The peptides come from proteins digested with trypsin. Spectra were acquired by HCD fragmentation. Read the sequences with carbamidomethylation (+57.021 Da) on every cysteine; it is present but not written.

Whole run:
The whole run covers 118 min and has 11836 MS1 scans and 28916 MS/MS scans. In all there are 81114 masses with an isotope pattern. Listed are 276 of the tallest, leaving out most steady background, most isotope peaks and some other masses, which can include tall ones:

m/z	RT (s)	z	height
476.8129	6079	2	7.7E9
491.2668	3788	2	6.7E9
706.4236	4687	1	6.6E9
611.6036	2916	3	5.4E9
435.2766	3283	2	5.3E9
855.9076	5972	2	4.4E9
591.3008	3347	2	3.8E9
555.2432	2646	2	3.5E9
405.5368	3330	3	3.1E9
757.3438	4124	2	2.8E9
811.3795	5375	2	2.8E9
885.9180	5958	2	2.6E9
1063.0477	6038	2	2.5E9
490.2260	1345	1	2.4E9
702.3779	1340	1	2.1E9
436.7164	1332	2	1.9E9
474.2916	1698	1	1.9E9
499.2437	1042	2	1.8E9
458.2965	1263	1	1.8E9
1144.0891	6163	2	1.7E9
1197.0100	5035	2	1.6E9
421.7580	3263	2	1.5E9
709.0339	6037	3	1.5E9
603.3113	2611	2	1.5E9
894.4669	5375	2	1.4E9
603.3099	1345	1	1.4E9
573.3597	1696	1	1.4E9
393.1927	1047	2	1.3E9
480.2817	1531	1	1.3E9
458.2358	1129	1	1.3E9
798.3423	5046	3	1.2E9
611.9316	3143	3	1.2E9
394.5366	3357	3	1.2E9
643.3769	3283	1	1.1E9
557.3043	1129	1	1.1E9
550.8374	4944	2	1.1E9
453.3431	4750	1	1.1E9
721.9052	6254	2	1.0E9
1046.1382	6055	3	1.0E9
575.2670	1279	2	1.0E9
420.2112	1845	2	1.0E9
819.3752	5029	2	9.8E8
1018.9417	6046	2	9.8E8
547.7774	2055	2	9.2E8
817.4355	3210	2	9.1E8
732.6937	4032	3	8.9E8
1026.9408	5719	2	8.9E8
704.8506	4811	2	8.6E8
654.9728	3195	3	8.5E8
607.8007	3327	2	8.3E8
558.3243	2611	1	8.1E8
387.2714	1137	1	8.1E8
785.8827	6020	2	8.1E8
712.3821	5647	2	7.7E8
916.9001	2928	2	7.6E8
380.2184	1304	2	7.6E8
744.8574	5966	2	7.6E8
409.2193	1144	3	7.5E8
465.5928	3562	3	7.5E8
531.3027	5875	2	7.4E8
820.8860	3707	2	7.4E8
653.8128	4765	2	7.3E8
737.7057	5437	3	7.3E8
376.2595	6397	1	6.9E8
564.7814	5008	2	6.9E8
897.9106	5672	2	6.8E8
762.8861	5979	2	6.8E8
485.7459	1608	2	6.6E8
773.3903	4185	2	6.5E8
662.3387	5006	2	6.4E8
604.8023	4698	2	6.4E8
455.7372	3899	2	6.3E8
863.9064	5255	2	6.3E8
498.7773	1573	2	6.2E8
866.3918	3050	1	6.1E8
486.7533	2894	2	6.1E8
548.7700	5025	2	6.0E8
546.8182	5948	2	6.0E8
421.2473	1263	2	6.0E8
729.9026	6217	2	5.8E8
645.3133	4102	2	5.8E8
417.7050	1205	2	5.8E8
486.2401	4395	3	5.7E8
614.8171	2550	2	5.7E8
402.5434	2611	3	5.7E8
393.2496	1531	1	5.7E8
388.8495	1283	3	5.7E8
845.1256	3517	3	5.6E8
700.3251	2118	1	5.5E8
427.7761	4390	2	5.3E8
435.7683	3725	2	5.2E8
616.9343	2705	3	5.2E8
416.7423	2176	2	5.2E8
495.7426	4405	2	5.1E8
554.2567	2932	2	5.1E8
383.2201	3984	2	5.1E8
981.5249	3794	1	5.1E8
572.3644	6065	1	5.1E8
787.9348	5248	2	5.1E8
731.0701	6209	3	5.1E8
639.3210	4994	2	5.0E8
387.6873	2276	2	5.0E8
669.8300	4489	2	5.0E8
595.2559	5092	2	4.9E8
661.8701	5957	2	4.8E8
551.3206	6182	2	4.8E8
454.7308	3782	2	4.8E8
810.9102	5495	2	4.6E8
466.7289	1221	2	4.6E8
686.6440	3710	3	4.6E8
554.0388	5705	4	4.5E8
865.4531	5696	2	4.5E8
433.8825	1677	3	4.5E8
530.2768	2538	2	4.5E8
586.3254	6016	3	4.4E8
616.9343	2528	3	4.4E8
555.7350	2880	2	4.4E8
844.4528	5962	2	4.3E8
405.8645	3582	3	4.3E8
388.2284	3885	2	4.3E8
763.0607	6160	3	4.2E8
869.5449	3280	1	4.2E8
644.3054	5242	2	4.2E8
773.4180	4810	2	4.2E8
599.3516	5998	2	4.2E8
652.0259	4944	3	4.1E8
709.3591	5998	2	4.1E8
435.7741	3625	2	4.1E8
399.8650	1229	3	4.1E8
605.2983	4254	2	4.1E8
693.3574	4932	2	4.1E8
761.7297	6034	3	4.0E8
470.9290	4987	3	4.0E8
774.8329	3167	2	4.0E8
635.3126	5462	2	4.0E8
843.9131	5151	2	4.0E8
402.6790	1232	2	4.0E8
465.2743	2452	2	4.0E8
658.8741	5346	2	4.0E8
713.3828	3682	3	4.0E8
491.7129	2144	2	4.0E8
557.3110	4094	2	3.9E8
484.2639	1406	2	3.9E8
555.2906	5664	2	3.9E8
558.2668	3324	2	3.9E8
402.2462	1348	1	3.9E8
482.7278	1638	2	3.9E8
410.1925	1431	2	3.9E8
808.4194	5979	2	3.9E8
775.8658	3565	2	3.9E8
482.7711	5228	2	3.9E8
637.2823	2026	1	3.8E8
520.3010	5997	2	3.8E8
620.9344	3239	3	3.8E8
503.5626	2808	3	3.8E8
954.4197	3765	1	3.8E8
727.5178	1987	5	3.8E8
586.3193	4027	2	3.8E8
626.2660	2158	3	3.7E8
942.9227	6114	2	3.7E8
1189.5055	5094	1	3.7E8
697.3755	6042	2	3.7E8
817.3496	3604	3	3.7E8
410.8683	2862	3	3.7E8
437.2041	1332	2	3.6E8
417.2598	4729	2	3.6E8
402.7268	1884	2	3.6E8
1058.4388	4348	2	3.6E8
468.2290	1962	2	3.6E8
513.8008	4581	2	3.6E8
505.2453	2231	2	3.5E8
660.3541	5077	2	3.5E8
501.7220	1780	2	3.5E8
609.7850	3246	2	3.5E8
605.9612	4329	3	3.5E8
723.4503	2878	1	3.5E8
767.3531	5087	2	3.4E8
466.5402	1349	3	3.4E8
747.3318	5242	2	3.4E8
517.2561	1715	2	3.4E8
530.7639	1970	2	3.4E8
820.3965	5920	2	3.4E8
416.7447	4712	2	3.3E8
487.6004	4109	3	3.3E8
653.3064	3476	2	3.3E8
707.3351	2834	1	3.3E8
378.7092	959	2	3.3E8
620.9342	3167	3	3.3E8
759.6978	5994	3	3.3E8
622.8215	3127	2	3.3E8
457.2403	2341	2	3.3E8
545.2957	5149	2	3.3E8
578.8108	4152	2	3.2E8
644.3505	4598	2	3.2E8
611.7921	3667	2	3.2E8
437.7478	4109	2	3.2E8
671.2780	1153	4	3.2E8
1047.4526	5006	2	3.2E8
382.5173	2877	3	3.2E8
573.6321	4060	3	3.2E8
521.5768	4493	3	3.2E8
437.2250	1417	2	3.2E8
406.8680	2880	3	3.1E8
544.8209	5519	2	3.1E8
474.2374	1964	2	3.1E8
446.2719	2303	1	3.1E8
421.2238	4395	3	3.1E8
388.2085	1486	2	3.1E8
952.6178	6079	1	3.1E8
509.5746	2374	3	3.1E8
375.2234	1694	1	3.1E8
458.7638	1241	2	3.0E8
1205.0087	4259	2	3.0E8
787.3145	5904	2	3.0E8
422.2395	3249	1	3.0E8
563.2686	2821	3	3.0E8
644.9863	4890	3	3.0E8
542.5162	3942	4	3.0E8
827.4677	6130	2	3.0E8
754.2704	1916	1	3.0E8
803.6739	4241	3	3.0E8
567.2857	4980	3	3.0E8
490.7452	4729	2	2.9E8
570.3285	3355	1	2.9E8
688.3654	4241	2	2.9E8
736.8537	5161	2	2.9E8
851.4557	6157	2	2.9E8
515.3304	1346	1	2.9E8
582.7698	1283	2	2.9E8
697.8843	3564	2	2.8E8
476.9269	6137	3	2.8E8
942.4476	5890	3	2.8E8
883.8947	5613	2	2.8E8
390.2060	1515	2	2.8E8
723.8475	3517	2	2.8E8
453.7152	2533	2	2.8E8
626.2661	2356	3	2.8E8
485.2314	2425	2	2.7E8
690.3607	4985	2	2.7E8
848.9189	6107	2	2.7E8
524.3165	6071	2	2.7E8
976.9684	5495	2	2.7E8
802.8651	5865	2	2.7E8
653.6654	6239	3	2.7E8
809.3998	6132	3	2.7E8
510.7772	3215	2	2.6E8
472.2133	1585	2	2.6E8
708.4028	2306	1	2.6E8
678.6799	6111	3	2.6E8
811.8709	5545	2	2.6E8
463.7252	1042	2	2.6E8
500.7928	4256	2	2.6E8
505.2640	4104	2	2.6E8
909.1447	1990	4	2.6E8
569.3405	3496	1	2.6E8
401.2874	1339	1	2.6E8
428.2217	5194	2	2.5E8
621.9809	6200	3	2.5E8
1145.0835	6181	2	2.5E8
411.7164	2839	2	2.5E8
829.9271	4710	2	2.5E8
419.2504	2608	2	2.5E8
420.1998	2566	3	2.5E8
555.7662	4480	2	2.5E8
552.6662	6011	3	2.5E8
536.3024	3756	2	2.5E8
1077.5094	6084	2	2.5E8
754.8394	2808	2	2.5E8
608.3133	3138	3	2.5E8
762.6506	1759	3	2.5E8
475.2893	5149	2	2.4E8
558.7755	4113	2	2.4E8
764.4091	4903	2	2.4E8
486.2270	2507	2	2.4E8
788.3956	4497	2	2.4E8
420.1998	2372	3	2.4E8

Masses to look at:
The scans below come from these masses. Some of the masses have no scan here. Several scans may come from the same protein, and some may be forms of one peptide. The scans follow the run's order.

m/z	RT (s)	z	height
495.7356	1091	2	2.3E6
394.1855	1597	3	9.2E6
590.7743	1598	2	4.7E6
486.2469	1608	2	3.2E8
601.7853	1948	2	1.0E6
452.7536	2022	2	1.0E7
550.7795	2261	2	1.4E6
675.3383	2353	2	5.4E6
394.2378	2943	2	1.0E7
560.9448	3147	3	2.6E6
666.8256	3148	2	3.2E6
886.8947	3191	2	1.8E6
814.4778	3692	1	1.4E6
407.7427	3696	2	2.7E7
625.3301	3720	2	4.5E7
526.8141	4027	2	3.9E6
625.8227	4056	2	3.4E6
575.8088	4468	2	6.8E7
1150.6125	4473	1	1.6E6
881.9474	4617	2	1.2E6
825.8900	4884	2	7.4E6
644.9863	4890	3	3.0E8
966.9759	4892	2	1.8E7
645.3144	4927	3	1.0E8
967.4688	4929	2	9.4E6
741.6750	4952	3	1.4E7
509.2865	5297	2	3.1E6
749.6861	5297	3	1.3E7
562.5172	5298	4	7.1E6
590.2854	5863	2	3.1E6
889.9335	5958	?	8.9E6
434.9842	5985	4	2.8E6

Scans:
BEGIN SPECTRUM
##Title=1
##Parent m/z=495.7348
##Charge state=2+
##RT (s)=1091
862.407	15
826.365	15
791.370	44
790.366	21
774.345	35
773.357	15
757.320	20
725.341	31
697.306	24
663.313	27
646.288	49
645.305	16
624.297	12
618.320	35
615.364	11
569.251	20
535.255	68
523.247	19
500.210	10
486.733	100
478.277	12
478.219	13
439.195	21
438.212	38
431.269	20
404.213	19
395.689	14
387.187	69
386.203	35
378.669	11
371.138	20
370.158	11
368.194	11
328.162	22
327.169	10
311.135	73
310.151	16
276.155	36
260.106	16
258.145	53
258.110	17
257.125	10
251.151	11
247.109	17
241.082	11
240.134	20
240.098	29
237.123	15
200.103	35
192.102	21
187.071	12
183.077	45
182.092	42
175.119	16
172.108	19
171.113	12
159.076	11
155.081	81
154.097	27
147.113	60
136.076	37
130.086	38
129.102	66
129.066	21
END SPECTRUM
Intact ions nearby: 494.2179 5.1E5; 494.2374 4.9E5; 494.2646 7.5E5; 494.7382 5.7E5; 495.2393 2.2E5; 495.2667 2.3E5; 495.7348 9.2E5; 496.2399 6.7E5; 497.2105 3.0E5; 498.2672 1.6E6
Annotated peaks: 486.733 -> p-18^2, 311.135 -> b3-17, 387.187 -> y3-17, 535.255 -> y4, 129.102 -> y1-18, 147.113 -> y1, 258.145 -> y2-18, 646.288 -> y5-17, 183.077 -> b2-17, 791.370 -> y6, 182.092 -> b2-18, 438.212 -> b4-18, 130.086 -> y1-17, 276.155 -> y2, 386.203 -> y3-18, 200.103 -> b2, 774.345 -> y6-17, 240.098 -> internal QE-18, 663.313 -> y5, 697.306 -> b6-18, 328.162 -> b3, 439.195 -> b4-17, 569.251 -> b5-18, 404.213 -> y3, 172.108 -> a2, 258.110 -> internal QE, 645.305 -> y5-18, 260.106 -> internal QM, 310.151 -> b3-18, 773.357 -> y6-18, 862.407 -> y7, 257.125 -> internal QQ
Plausible peptides:
#1 QAQQMQEK - 99%

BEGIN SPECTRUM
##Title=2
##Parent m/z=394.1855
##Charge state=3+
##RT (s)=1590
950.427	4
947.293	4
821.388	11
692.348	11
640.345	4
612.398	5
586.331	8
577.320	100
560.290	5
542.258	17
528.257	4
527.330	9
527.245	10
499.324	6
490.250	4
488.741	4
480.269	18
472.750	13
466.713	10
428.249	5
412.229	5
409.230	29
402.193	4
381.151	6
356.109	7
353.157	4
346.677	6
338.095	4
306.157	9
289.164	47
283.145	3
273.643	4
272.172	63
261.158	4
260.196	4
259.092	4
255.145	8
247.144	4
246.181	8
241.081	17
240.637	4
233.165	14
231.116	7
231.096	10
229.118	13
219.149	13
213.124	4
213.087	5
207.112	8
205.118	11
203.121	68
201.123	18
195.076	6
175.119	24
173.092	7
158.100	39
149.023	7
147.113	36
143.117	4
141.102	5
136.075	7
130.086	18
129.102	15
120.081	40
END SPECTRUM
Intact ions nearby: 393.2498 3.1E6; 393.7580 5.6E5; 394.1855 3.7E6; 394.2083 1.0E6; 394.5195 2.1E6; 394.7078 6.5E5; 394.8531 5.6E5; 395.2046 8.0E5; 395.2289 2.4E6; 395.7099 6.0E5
Annotated peaks: 577.320 -> y5, 203.121 -> a2, 272.172 -> y2, 289.164 -> y5^2, 409.230 -> y3, 175.119 -> y1, 480.269 -> y4, 201.123 -> internal VE-28, 241.081 -> internal EE-18, 229.118 -> internal VE, 205.118 -> y3^2, 692.348 -> y6, 821.388 -> y7, 231.096 -> internal EE-28, 466.713 -> y8-18^2, 306.157 -> internal PAH, 255.145 -> y2-17, 231.116 -> b2, 346.677 -> y6^2, 560.290 -> y5-17, 213.087 -> internal DP, 950.427 -> y8, 259.092 -> internal EE, 240.637 -> y4^2, 402.193 -> y7-18^2
Plausible peptides:
#1 MVEEDPAHPR - 99%

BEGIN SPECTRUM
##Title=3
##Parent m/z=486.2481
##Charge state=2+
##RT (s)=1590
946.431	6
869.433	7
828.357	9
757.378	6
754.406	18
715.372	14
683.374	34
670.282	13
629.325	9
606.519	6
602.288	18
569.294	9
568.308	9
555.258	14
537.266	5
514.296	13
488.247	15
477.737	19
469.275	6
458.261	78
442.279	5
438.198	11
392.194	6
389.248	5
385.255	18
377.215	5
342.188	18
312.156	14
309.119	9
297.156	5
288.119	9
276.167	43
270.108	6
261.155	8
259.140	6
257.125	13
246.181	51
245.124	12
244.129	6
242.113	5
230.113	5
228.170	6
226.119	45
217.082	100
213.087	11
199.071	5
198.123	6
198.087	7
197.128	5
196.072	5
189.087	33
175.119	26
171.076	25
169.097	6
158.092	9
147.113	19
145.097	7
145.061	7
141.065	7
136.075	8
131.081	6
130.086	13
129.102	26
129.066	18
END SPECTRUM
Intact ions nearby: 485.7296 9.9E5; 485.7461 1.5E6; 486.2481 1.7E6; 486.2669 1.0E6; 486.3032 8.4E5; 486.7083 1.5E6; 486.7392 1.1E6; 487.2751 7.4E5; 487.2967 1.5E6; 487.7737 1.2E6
Annotated peaks: 276.167 -> y2, 175.119 -> y1, 477.737 -> p-17^2, 602.288 -> y5, 129.066 -> b2, 488.247 -> y4, 715.372 -> y6, 257.125 -> b3, 158.092 -> y1-17, 259.140 -> y2-17
Plausible peptides:
#1 AGQINPDTR - 95%
Probably mixed in: TDAPQPDVK [z=2] - 147.113 -> y1, 217.082 -> b2, 246.181 -> y2, 288.119 -> b3, 458.261 -> y4, 683.374 -> y6, 754.406 -> y7, 869.433 -> y8

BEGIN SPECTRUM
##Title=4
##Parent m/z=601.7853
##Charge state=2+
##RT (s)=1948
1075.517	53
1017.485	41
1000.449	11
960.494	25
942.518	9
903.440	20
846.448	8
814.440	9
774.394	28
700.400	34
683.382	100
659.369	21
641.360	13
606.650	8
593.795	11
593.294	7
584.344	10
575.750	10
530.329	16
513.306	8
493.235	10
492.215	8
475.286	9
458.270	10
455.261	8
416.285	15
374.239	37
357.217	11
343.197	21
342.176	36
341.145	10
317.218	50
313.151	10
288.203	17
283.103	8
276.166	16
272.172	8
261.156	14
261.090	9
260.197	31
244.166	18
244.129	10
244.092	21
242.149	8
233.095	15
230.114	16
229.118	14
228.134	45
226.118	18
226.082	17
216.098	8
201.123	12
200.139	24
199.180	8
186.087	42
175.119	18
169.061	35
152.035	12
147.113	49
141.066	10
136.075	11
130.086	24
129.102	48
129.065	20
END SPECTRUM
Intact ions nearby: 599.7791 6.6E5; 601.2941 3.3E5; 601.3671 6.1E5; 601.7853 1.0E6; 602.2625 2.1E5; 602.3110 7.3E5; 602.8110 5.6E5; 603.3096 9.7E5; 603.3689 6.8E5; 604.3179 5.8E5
Annotated peaks: 317.218 -> y3, 147.113 -> y1, 129.102 -> y1-18, 186.087 -> b2, 1017.485 -> y9, 169.061 -> b2-17, 260.197 -> y2, 774.394 -> y7, 130.086 -> y1-17, 659.369 -> y6, 903.440 -> y8, 530.329 -> y5, 416.285 -> y4, 1000.449 -> y9-17, 283.103 -> b3-17, 513.306 -> y5-17
Plausible peptides:
#1 GQNEDQ[Deamidated]NVGIK - 98%

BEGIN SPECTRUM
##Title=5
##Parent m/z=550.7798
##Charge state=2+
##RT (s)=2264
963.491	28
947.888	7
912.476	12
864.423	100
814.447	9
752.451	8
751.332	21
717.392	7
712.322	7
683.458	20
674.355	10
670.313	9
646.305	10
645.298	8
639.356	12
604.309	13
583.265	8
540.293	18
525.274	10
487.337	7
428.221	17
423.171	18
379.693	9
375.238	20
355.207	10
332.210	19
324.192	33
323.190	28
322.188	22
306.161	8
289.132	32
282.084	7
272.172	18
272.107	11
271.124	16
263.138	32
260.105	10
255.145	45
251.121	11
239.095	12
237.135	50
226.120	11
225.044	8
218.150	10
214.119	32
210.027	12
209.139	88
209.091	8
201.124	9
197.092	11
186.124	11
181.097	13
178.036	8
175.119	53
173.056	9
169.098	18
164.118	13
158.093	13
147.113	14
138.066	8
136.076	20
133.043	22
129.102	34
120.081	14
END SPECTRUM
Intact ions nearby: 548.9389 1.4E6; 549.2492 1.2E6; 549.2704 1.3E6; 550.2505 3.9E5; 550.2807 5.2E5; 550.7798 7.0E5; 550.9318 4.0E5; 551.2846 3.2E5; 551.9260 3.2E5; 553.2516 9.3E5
Annotated peaks: 864.423 -> y7, 209.139 -> a2, 175.119 -> y1, 237.135 -> b2, 963.491 -> y8, 133.043 -> imm(C(cam)), 751.332 -> y6, 375.238 -> y3, 332.210 -> b3-18, 158.093 -> y1-17
Plausible peptides:
#1 HVLCTDISR - 99%

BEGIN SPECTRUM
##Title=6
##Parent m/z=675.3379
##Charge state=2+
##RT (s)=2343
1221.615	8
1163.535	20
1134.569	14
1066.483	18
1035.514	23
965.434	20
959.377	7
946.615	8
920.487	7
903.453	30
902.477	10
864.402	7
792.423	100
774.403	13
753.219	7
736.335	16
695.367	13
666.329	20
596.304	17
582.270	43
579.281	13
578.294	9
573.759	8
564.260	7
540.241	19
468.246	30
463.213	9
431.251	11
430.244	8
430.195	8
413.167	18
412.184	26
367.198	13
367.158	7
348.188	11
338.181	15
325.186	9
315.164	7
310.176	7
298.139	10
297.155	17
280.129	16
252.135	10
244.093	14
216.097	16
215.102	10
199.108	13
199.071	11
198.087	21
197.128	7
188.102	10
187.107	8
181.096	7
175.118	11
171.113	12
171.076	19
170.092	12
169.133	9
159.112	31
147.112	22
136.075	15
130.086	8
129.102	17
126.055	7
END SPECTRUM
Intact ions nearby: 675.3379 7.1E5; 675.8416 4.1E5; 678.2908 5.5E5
Annotated peaks: 792.423 -> y7, 159.112 -> internal SV-28, 468.246 -> y4, 903.453 -> y8-17, 412.184 -> b4-18, 1035.514 -> y9, 147.112 -> y1, 198.087 -> b2-18, 666.329 -> p-18^2, 540.241 -> b5-18, 413.167 -> b4-17, 297.155 -> b3-18, 129.102 -> y1-18, 596.304 -> y5, 216.097 -> b2, 136.075 -> imm(Y), 1134.569 -> y10, 244.093 -> internal DQ, 367.198 -> y3, 774.403 -> y7-18, 579.281 -> y5-17, 695.367 -> y6, 199.071 -> b2-17, 348.188 -> y6^2, 188.102 -> a2, 215.102 -> internal VD, 298.139 -> b3-17, 902.477 -> y8-18, 578.294 -> y5-18, 169.133 -> internal PV-28, 325.186 -> internal QPV, 430.195 -> b4, 1221.615 -> y11, 187.107 -> internal SV, 130.086 -> y1-17, 197.128 -> internal PV, 310.176 -> y2, 920.487 -> y8, 315.164 -> b3
Plausible peptides:
#1 QSVDQPVQTGYK - 99%

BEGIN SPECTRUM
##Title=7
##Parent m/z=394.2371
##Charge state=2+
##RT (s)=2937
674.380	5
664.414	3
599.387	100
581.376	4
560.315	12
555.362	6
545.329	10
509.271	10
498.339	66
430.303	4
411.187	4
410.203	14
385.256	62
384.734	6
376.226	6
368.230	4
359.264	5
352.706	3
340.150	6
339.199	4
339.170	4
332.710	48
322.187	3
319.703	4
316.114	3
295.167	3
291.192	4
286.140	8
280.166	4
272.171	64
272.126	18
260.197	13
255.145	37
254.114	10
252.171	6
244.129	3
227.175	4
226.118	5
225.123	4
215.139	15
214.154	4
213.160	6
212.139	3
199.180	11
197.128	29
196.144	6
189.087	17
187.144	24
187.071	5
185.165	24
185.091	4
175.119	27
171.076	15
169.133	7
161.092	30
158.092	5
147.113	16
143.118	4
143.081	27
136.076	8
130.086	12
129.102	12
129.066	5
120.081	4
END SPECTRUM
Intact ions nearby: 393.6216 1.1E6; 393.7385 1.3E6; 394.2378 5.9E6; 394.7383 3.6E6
Annotated peaks: 599.387 -> y5, 498.339 -> y4, 272.171 -> y2, 385.256 -> y3, 255.145 -> y2-17, 161.092 -> a2, 197.128 -> internal TI-18, 175.119 -> y1, 187.144 -> internal TI-28, 272.126 -> b3-18, 189.087 -> b2, 171.076 -> b2-18, 215.139 -> internal TI, 199.180 -> internal II-28, 158.092 -> y1-17, 368.230 -> y3-17, 291.192 -> y5-18^2, 227.175 -> internal II, 581.376 -> y5-18
Plausible peptides:
#1 STTIIPR - 98%

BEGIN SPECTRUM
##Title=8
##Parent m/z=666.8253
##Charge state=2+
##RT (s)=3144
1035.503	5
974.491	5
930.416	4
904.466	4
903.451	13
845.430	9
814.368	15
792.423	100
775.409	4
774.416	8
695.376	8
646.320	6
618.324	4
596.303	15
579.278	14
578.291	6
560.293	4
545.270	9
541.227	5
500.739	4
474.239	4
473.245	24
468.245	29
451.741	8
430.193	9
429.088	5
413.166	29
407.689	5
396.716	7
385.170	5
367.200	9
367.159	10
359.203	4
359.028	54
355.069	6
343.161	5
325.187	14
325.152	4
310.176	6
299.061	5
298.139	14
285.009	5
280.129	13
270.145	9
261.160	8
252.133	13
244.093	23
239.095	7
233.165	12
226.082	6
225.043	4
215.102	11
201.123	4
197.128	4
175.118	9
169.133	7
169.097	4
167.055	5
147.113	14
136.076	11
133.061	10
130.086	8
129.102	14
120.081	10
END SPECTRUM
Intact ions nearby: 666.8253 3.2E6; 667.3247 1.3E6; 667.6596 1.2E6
Compared with scan 6, the neutral mass is about 17.03 Da lighter. The peaks in common include that scan's y1, y2, y3, y4, y5, y6, y7 and y9. Shifted by that mass: scan 6's b3 to 298.139, b4 to 413.166.
Annotated peaks: 792.423 -> y7, 413.166 -> b4, 468.245 -> y4, 244.093 -> internal DQ, 596.303 -> y5, 325.187 -> internal QPV, 298.139 -> b3, 129.102 -> y1-18, 147.113 -> y1, 579.278 -> y5-17, 903.451 -> y8-17, 280.129 -> b3-18, 215.102 -> internal VD, 136.076 -> imm(Y), 367.200 -> y3, 430.193 -> internal SVDQ, 270.145 -> a3, 130.086 -> y1-17, 774.416 -> y7-18, 451.741 -> y8-18^2, 695.376 -> y6, 169.133 -> internal PV-28, 396.716 -> y7^2, 646.320 -> internal PVQTGY, 578.291 -> y5-18, 310.176 -> y2, 343.161 -> internal VDQ, 541.227 -> b5, 385.170 -> a4, 1035.503 -> y9, 197.128 -> internal PV
Plausible peptides:
#1 [Gln->pyro-Glu]-QSVDQPVQTGYK - 99%

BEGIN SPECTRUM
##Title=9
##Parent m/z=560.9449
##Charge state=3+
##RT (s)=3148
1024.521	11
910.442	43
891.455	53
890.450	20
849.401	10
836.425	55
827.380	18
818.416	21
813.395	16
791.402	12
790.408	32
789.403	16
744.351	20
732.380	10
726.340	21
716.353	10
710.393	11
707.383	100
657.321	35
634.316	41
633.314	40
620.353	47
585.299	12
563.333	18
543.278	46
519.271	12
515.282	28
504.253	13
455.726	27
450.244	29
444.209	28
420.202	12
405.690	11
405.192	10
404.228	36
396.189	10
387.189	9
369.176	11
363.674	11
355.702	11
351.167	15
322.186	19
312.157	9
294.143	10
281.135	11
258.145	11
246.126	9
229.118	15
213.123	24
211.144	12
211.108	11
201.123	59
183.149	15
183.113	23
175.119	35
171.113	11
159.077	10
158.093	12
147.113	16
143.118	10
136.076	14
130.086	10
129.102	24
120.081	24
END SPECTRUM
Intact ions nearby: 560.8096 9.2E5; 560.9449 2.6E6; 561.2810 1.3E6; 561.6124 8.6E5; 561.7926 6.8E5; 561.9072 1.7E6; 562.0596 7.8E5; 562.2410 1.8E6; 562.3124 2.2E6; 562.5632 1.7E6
Annotated peaks: 707.383 -> y6, 836.425 -> y7, 620.353 -> y5, 543.278 -> b5, 175.119 -> y1, 657.321 -> b6, 450.244 -> y3, 515.282 -> a5, 444.209 -> b4, 120.081 -> imm(F), 818.416 -> y7-18, 726.340 -> b7-18, 744.351 -> b7, 322.186 -> y2, 563.333 -> y4, 158.093 -> y1-17, 171.113 -> internal GL, 369.176 -> b3-18, 363.674 -> b7-18^2, 258.145 -> b2, 716.353 -> a7, 143.118 -> internal GL-28, 387.189 -> b3
Plausible peptides:
#1 EKEGVNSTESGLQFR - 98%

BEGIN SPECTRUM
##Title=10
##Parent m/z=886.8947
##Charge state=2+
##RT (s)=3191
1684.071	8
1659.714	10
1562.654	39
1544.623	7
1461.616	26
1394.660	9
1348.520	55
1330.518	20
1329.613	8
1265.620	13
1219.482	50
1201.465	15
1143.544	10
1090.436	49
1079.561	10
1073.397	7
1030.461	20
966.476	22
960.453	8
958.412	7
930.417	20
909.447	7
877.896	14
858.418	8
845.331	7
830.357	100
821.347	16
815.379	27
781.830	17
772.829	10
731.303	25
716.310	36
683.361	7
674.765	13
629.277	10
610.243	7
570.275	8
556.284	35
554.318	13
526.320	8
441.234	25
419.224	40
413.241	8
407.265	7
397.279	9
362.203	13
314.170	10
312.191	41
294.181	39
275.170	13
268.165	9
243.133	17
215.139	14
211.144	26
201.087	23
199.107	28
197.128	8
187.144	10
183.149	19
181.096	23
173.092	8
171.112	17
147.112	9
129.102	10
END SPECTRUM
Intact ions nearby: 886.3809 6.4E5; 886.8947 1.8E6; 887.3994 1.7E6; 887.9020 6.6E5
Annotated peaks: 830.357 -> y15^2, 1348.520 -> y12, 1219.482 -> y11, 1090.436 -> y10, 312.191 -> b3, 419.224 -> y5, 1562.654 -> y14, 294.181 -> b3-18, 716.310 -> y7, 556.284 -> y6, 199.107 -> internal PT, 815.379 -> y8, 1461.616 -> y13, 211.144 -> b2, 731.303 -> y13^2, 441.234 -> internal PTLE, 181.096 -> internal PT-18, 930.417 -> y9, 1330.518 -> y12-18, 183.149 -> a2, 243.133 -> internal LE, 171.112 -> internal PT-28, 781.830 -> y14^2, 821.347 -> y15-18^2, 1201.465 -> y11-18, 877.896 -> p-18^2, 215.139 -> internal TL, 554.318 -> b5, 674.765 -> y12^2, 362.203 -> y4, 275.170 -> y3, 772.829 -> y14-18^2, 187.144 -> internal TL-28, 129.102 -> y1-18, 1659.714 -> y15, 147.112 -> y1, 570.275 -> internal PTLEE, 526.320 -> a5, 197.128 -> internal TL-18, 407.265 -> b4-18, 958.412 -> b8, 610.243 -> y11^2, 683.361 -> b6
Plausible peptides:
#1 IPTLEECDVCHGSGAK - 90%

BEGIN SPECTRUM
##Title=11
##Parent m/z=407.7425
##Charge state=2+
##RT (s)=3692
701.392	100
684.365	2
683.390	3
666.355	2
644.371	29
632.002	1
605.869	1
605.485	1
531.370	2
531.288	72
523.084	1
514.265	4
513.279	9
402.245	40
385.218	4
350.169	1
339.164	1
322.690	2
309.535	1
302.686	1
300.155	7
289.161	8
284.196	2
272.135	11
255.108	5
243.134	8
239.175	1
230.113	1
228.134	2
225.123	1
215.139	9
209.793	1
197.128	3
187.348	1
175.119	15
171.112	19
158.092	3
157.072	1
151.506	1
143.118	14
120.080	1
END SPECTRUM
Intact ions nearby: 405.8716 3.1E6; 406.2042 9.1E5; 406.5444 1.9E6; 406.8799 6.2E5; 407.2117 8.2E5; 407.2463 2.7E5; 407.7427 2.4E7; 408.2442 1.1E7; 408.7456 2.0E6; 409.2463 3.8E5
Annotated peaks: 701.392 -> y6, 531.288 -> y4, 402.245 -> y3, 644.371 -> y5, 171.112 -> b2, 175.119 -> y1, 143.118 -> a2, 272.135 -> y2-17, 215.139 -> internal IE-28, 513.279 -> y4-18, 289.161 -> y2, 243.134 -> internal IE, 300.155 -> internal GIE, 514.265 -> y4-17, 385.218 -> y3-17, 158.092 -> y1-17, 284.196 -> b3, 684.365 -> y6-17, 228.134 -> internal IN, 322.690 -> y5^2, 225.123 -> internal IE-18
Plausible peptides:
#1 LGIEINR - 99%

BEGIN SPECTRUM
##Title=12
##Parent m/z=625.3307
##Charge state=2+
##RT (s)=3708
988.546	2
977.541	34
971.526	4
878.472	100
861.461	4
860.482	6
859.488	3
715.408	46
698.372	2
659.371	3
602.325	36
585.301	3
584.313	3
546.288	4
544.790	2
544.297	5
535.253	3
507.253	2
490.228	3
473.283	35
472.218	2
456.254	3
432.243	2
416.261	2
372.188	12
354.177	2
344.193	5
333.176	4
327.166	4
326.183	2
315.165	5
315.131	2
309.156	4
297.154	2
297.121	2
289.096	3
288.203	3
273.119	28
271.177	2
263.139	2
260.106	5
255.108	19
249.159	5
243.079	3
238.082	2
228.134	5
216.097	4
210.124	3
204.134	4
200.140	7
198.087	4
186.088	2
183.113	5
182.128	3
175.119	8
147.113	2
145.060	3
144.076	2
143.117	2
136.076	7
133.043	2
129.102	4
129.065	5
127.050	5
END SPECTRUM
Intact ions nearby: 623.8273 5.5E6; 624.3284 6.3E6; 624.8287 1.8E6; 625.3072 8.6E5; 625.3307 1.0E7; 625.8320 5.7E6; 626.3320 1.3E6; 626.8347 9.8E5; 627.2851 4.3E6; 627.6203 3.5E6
Annotated peaks: 878.472 -> y7, 715.408 -> y6, 602.325 -> y5, 473.283 -> y4, 977.541 -> y8, 273.119 -> b3, 255.108 -> b3-18, 372.188 -> b4, 175.119 -> y1, 136.076 -> imm(Y), 200.140 -> internal QV-28, 315.165 -> internal SQV, 344.193 -> a4, 544.297 -> y9-18^2, 127.050 -> b2-18, 228.134 -> internal QV, 198.087 -> internal SQ-18, 216.097 -> internal SQ, 145.060 -> b2, 535.253 -> b5, 288.203 -> y2, 584.313 -> y5-18, 456.254 -> y4-17, 585.301 -> y5-17, 263.139 -> internal VY, 297.121 -> internal EGQ-18, 186.088 -> internal GQ, 354.177 -> b4-18, 271.177 -> y2-17, 315.131 -> internal EGQ, 507.253 -> a5, 416.261 -> y3, 544.790 -> y9-17^2, 297.154 -> internal SQV-18
Plausible peptides:
#1 GSQVYIEGQLR - 99%

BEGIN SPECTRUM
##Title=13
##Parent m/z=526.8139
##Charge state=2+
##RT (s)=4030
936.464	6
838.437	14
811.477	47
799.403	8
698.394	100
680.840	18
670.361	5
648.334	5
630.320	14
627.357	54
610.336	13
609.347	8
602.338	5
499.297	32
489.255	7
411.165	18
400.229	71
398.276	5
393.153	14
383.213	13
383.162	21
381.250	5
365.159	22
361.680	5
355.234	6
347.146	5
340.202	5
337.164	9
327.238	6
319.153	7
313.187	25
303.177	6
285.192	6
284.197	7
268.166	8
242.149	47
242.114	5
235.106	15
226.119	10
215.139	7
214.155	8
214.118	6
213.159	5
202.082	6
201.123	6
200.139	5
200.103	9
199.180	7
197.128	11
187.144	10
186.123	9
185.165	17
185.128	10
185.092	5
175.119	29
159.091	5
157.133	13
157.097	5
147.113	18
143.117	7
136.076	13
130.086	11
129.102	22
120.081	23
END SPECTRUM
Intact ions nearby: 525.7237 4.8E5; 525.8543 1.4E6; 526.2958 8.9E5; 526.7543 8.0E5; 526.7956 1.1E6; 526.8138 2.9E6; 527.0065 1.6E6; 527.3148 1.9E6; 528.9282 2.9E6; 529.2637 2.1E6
Annotated peaks: 698.394 -> y7, 400.229 -> y4, 627.357 -> y6, 811.477 -> y8, 242.149 -> b3, 499.297 -> y5, 175.119 -> y1, 313.187 -> internal LAQ, 157.133 -> internal LA-28, 610.336 -> y6-17, 197.128 -> internal VP, 226.119 -> internal PAG, 185.128 -> internal LA, 200.103 -> internal AQ, 214.155 -> a3, 268.166 -> internal VPA, 284.197 -> internal GIL, 303.177 -> y3, 355.234 -> b4, 327.238 -> a4
Plausible peptides:
#1 AGILAQVPAGR - 99%

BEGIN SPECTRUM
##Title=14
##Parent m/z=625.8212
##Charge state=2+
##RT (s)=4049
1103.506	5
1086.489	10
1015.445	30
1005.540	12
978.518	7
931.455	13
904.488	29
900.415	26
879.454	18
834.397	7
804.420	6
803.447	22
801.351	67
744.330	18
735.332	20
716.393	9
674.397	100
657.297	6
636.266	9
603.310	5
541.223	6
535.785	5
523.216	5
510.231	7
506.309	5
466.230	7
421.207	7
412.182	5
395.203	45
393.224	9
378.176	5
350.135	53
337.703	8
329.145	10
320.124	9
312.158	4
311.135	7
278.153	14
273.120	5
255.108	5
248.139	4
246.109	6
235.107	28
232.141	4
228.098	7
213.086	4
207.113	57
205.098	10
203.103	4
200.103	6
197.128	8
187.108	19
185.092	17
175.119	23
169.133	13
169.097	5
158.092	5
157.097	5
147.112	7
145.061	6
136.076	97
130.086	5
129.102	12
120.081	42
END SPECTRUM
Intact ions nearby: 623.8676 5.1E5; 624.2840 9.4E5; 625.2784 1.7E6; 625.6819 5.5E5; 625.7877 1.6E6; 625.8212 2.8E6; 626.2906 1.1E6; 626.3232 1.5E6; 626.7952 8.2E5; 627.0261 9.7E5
Compared with scan 12, this peptide measures about 0.98 Da heavier. Recurring here: that scan's b2, b3 and y1. Shifted by that mass: that scan's y5 to 603.310, y6 to 716.393, y7 to 879.454, y8 to 978.518.
Annotated peaks: 136.076 -> imm(Y), 175.119 -> y1, 879.454 -> y7, 716.393 -> y6, 834.397 -> b8, 978.518 -> y8, 145.061 -> b2, 603.310 -> y5, 255.108 -> b3-18, 158.092 -> y1-17, 273.120 -> b3
Plausible peptides:
#1 GSQVYIEGQ[Deamidated]LR - 85%
#2 something else - 15%

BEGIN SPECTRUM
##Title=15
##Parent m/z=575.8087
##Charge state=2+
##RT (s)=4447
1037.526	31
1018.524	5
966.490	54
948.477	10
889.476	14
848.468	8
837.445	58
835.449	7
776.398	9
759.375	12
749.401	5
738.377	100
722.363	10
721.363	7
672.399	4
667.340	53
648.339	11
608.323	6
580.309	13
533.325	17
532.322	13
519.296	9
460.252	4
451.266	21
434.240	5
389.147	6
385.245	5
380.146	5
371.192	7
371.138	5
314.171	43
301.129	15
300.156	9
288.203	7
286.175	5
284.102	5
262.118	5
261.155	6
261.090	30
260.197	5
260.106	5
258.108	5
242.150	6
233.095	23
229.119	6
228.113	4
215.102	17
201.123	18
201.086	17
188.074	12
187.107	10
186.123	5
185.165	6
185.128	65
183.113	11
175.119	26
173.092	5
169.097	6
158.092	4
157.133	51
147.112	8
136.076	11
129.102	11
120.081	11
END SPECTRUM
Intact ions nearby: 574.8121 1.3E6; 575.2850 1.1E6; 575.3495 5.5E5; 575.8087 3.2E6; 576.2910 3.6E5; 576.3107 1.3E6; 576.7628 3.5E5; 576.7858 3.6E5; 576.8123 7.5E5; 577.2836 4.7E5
Annotated peaks: 738.377 -> y6, 185.128 -> b2, 837.445 -> y7, 966.490 -> y8, 667.340 -> y5, 157.133 -> a2, 314.171 -> b3, 1037.526 -> y9, 175.119 -> y1, 451.266 -> y3, 201.123 -> internal EV-28, 201.086 -> internal AE, 580.309 -> y4, 136.076 -> imm(Y), 948.477 -> y8-18, 300.156 -> internal AEV, 371.192 -> internal AEVA, 288.203 -> y2, 229.119 -> internal EV, 380.146 -> internal SEY, 173.092 -> internal AE-28, 286.175 -> a3, 434.240 -> y3-17, 158.092 -> y1-17
Plausible peptides:
#1 LAEVASEYLR - 99%

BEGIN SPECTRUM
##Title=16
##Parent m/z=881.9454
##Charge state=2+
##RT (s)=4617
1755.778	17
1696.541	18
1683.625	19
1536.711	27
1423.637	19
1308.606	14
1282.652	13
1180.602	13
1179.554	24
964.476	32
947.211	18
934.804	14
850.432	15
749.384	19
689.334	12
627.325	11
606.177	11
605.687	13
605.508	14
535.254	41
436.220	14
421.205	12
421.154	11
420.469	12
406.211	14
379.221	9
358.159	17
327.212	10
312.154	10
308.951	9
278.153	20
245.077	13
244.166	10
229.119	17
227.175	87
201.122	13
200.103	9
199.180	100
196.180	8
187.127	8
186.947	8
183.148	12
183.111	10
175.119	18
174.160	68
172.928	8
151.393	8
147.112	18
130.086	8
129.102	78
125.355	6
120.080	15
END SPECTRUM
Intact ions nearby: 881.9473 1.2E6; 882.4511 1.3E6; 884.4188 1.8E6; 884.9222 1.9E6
Annotated peaks: 199.180 -> a2, 227.175 -> b2, 129.102 -> y1-18, 535.254 -> y4, 964.476 -> y8, 1536.711 -> y13, 1179.554 -> y10, 278.153 -> y2, 1423.637 -> y12, 749.384 -> y6, 147.112 -> y1, 358.159 -> internal LDE, 229.119 -> internal LD, 850.432 -> y7, 406.211 -> y3, 1308.606 -> y11, 245.077 -> internal DE, 201.122 -> internal LD-28, 130.086 -> y1-17
Plausible peptides:
#1 IILDESQNTTIEQMK - 99%

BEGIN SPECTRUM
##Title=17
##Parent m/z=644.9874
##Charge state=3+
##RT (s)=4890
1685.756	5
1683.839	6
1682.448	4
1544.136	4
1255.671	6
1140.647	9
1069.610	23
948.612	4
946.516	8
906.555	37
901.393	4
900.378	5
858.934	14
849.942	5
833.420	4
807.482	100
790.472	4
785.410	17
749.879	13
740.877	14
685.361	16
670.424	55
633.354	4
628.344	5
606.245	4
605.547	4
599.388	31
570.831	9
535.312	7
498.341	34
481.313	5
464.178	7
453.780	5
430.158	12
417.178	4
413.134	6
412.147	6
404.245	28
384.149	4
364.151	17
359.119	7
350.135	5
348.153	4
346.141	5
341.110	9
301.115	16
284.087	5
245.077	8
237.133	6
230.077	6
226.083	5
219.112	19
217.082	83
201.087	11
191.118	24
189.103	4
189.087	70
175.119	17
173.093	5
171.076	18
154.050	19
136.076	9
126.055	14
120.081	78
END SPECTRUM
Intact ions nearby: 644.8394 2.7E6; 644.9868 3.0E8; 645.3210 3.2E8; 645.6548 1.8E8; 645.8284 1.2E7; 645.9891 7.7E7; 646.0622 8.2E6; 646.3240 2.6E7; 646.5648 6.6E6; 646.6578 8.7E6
Annotated peaks: 807.482 -> y7, 217.082 -> b2, 120.081 -> imm(F), 189.087 -> a2, 670.424 -> y6, 906.555 -> y8, 498.341 -> y4, 599.388 -> y5, 404.245 -> y7^2, 191.118 -> internal FA-28, 1069.610 -> y9, 219.112 -> internal FA, 785.410 -> y14^2, 364.151 -> b3, 175.119 -> y1, 301.115 -> internal NDA, 685.361 -> y12^2, 740.877 -> y13-18^2, 858.934 -> y15^2, 749.879 -> y13^2, 430.158 -> internal AEND, 201.087 -> internal AE, 341.110 -> internal END-18, 1140.647 -> y10, 570.831 -> y10^2, 136.076 -> imm(Y), 359.119 -> internal END, 464.178 -> internal NDAY, 535.312 -> y9^2, 237.133 -> internal VH, 1255.671 -> y11, 230.077 -> internal ND, 453.780 -> y8^2, 346.141 -> b3-18, 481.313 -> y4-17, 350.135 -> internal DAY, 173.093 -> internal AT, 628.344 -> y11^2, 849.942 -> y15-18^2, 417.178 -> b4-18, 348.153 -> internal EFA
Plausible peptides:
#1 SEFAENDAYVHATPLIR - 99%

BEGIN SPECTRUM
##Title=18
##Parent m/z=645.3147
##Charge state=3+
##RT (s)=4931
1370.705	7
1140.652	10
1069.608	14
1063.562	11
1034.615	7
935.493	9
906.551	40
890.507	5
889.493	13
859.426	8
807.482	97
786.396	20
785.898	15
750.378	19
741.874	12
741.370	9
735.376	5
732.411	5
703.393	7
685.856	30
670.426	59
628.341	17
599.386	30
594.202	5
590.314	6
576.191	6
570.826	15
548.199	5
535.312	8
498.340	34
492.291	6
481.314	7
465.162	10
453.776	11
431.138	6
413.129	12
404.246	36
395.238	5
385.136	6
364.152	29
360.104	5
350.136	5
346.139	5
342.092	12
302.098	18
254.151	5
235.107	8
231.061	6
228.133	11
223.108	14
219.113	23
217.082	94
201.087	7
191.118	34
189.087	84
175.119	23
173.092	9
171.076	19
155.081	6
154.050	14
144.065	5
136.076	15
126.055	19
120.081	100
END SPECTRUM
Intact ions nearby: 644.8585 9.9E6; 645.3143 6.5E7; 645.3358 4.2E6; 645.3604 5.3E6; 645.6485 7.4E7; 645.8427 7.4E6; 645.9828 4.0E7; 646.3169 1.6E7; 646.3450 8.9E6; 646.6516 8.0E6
Against scan 17, this peptide measures about 0.98 Da heavier. Recurring here: scan 17's y7^2, y8, y8^2, y9, y9^2, y10, y10^2 and y11^2. Moved by the same mass, divided by the ion's charge: that scan's y12^2 to 685.856, y13^2 to 750.378, y14^2 to 785.898, y15^2 to 859.426.
Annotated peaks: 120.081 -> imm(F), 807.482 -> y7, 217.082 -> b2, 189.087 -> a2, 670.426 -> y6, 906.551 -> y8, 404.246 -> y7^2, 191.118 -> internal FA-28, 498.340 -> y4, 685.856 -> y12^2, 599.386 -> y5, 364.152 -> b3, 175.119 -> y1, 219.113 -> internal FA, 786.396 -> y14^2 isotope, 750.378 -> y13^2, 302.098 -> internal N[Deamidated]DA, 628.341 -> y11^2, 136.076 -> imm(Y), 570.826 -> y10^2, 785.898 -> y14^2, 1069.608 -> y9, 342.092 -> internal EN[Deamidated]D-18, 741.874 -> y13-18^2 isotope, 453.776 -> y8^2, 465.162 -> internal N[Deamidated]DAY, 1140.652 -> y10, 741.370 -> y13-18^2, 173.092 -> internal AT, 859.426 -> y15^2, 535.312 -> y9^2, 235.107 -> internal AY, 201.087 -> internal AE, 1370.705 -> y12, 481.314 -> y4-17, 155.081 -> internal AT-18, 231.061 -> internal N[Deamidated]D, 431.138 -> internal AEN[Deamidated]D, 395.238 -> y7-18^2, 346.139 -> b3-18, 350.136 -> internal DAY, 360.104 -> internal EN[Deamidated]D
Plausible peptides:
#1 SEFAEN[Deamidated]DAYVHATPLIR - 99%

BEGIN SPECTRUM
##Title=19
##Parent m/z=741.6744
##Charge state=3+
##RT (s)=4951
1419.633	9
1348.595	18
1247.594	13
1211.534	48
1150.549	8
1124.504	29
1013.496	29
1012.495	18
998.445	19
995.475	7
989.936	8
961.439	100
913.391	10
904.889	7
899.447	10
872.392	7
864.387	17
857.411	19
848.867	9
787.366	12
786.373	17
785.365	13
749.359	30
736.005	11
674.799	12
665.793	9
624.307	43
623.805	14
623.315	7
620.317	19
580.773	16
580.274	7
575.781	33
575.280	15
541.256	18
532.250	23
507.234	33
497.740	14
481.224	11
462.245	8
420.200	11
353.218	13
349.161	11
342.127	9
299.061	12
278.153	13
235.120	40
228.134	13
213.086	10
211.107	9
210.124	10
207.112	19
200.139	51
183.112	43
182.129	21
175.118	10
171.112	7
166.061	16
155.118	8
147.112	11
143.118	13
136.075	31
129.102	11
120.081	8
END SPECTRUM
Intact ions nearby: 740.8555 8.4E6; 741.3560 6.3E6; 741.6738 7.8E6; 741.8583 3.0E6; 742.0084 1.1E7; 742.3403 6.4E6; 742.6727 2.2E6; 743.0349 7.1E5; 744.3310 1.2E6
Annotated peaks: none
Plausible peptides: unknown

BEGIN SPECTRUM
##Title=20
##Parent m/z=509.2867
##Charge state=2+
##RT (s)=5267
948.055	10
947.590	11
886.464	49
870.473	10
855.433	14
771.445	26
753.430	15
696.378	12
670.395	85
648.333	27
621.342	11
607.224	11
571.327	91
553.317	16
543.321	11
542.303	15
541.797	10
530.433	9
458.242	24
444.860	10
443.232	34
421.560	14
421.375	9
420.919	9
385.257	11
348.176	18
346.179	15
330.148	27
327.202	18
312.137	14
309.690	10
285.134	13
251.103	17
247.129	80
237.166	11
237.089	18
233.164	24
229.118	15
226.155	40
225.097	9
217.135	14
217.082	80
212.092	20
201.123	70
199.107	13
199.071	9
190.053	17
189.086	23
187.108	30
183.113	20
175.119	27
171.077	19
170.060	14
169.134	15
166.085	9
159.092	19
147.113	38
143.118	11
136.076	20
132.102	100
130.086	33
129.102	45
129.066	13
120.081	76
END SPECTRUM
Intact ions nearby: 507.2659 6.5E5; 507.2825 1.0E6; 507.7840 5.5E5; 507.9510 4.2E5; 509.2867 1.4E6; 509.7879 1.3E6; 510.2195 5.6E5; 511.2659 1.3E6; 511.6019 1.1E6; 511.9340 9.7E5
Annotated peaks: 132.102 -> y1, 571.327 -> b5, 670.395 -> b6, 247.129 -> y2, 886.464 -> b8, 226.155 -> b2, 443.232 -> internal PTML, 330.148 -> internal PTM, 771.445 -> b7, 458.242 -> b4, 348.176 -> y3, 327.202 -> b3, 553.317 -> b5-18, 753.430 -> b7-18, 542.303 -> internal PTMLV, 229.118 -> y2-18, 346.179 -> internal TML, 312.137 -> internal PTM-18
Plausible peptides:
#1 KPTMLVTDL - 99%

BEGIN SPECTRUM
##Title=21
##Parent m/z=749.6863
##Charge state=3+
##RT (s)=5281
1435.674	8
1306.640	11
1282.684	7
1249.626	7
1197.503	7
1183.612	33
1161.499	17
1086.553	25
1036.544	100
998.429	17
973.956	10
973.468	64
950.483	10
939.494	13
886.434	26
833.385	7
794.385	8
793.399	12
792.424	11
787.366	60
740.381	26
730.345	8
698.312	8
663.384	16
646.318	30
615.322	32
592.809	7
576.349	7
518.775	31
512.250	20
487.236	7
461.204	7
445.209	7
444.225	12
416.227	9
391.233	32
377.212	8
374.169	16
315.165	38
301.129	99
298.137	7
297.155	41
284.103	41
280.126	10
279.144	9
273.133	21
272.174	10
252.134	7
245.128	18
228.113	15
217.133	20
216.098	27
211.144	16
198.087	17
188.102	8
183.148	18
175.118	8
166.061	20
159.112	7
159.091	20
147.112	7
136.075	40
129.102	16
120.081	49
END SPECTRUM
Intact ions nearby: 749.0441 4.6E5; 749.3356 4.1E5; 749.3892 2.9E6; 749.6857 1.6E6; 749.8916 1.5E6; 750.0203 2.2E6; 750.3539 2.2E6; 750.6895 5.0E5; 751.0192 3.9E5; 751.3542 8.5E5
Annotated peaks: 301.129 -> b2, 973.468 -> y9, 787.366 -> y7, 136.075 -> imm(Y), 615.322 -> y5, 886.434 -> y8, 1086.553 -> y10, 273.133 -> a2, 512.250 -> internal PLWD, 159.091 -> imm(W), 998.429 -> b8, 1161.499 -> b9, 1306.640 -> y12, 973.956 -> y17^2, 175.118 -> y1, 730.345 -> y6, 1435.674 -> y13, 698.312 -> internal PLWDQ[Deamidated]G, 377.212 -> y3, 1249.626 -> y11, 487.236 -> y9^2
Plausible peptides:
#1 YHPLWDQ[Deamidated]GYLSVGDTHTTR - 85%
#2 something else - 15%

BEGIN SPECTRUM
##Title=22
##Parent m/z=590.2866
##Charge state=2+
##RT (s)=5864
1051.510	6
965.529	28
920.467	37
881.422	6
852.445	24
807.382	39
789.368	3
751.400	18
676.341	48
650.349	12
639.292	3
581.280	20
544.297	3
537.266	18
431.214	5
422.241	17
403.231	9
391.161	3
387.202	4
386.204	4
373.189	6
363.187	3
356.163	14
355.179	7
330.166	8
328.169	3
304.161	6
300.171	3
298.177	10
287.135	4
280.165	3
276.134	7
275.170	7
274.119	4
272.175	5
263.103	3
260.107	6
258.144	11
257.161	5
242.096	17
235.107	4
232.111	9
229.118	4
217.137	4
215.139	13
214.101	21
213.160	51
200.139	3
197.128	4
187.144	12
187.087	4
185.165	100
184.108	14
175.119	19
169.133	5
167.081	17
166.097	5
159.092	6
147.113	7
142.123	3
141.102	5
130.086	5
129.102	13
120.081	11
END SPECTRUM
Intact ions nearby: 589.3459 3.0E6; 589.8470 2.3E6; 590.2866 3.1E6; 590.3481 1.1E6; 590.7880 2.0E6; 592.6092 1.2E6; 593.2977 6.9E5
Annotated peaks: 676.341 -> y5, 807.382 -> y6, 920.467 -> y7, 581.280 -> p-18^2, 175.119 -> y1, 242.096 -> b2-18, 356.163 -> b3-17, 403.231 -> y3, 232.111 -> a2, 355.179 -> b3-18, 260.107 -> b2, 1051.510 -> y8, 373.189 -> b3, 159.092 -> imm(W), 304.161 -> y2, 386.204 -> y3-17, 287.135 -> y2-17, 789.368 -> y6-18
Plausible peptides:
#1 QMLMSWVER - 99%
Probably mixed in: LVLTTLDFQK [z=2] - 147.113 -> y1, 213.160 -> b2, 275.170 -> y2, 422.241 -> y3, 537.266 -> y4, 650.349 -> y5, 751.400 -> y6, 852.445 -> y7, 965.529 -> y8

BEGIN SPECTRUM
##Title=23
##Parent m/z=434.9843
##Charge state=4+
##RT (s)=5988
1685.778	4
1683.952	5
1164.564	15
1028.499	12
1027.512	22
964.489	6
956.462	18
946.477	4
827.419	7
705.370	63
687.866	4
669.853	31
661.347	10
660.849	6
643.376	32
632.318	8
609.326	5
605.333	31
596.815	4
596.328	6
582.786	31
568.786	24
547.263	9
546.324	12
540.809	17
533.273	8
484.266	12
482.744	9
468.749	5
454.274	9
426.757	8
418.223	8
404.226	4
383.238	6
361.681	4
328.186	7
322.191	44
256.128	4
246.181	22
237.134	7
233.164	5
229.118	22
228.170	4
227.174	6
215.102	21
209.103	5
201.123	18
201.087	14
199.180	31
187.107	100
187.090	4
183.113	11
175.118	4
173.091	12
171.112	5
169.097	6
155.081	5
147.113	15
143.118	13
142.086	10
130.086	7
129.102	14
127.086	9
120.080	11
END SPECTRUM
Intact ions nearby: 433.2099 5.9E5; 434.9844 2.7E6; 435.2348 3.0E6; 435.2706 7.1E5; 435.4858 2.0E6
Annotated peaks: 705.370 -> y12^2, 669.853 -> y11^2, 605.333 -> y10^2, 246.181 -> y2, 229.118 -> b2, 201.123 -> a2, 540.809 -> y9^2, 147.113 -> y1, 129.102 -> y1-18, 484.266 -> y8^2, 454.274 -> y4, 426.757 -> y7^2, 130.086 -> y1-17, 328.186 -> b3, 596.328 -> y10-18^2, 383.238 -> y3, 660.849 -> y11-18^2, 228.170 -> y2-18, 596.815 -> y10-17^2
Plausible peptides:
#1 IDVAEELDRLD[Methyl]AHVK - 65%
#2 IDVAEELDR[Methyl]LDAHVK - 20%
#3 IDVAEELD[Methyl]RLDAHVK - 5%

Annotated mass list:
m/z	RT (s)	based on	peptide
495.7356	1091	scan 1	QAQQMQEK
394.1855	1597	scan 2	MVEEDPAHPR
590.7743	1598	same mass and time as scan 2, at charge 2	MVEEDPAHPR
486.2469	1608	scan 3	AGQINPDTR
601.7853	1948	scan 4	GQNEDQ[Deamidated]NVGIK
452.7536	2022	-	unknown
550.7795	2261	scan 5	HVLCTDISR
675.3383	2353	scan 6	QSVDQPVQTGYK
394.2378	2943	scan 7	STTIIPR
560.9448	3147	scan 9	EKEGVNSTESGLQFR
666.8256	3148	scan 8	[Gln->pyro-Glu]-QSVDQPVQTGYK
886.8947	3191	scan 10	IPTLEECDVCHGSGAK
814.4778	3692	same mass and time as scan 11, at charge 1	LGIEINR
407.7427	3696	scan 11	LGIEINR
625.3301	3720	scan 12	GSQVYIEGQLR
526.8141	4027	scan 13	AGILAQVPAGR
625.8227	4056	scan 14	GSQVYIEGQ[Deamidated]LR
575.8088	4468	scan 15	LAEVASEYLR
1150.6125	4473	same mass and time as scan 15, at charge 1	LAEVASEYLR
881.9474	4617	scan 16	IILDESQNTTIEQMK
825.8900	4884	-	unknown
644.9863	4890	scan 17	SEFAENDAYVHATPLIR
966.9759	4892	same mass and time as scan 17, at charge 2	SEFAENDAYVHATPLIR
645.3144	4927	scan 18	SEFAEN[Deamidated]DAYVHATPLIR
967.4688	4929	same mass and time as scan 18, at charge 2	SEFAEN[Deamidated]DAYVHATPLIR
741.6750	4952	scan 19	unknown
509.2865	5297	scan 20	KPTMLVTDL
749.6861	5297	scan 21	YHPLWDQ[Deamidated]GYLSVGDTHTTR
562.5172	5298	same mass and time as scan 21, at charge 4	YHPLWDQ[Deamidated]GYLSVGDTHTTR
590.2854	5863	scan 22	QMLMSWVER
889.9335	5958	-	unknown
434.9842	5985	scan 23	IDVAEELDRLD[Methyl]AHVK (site uncertain)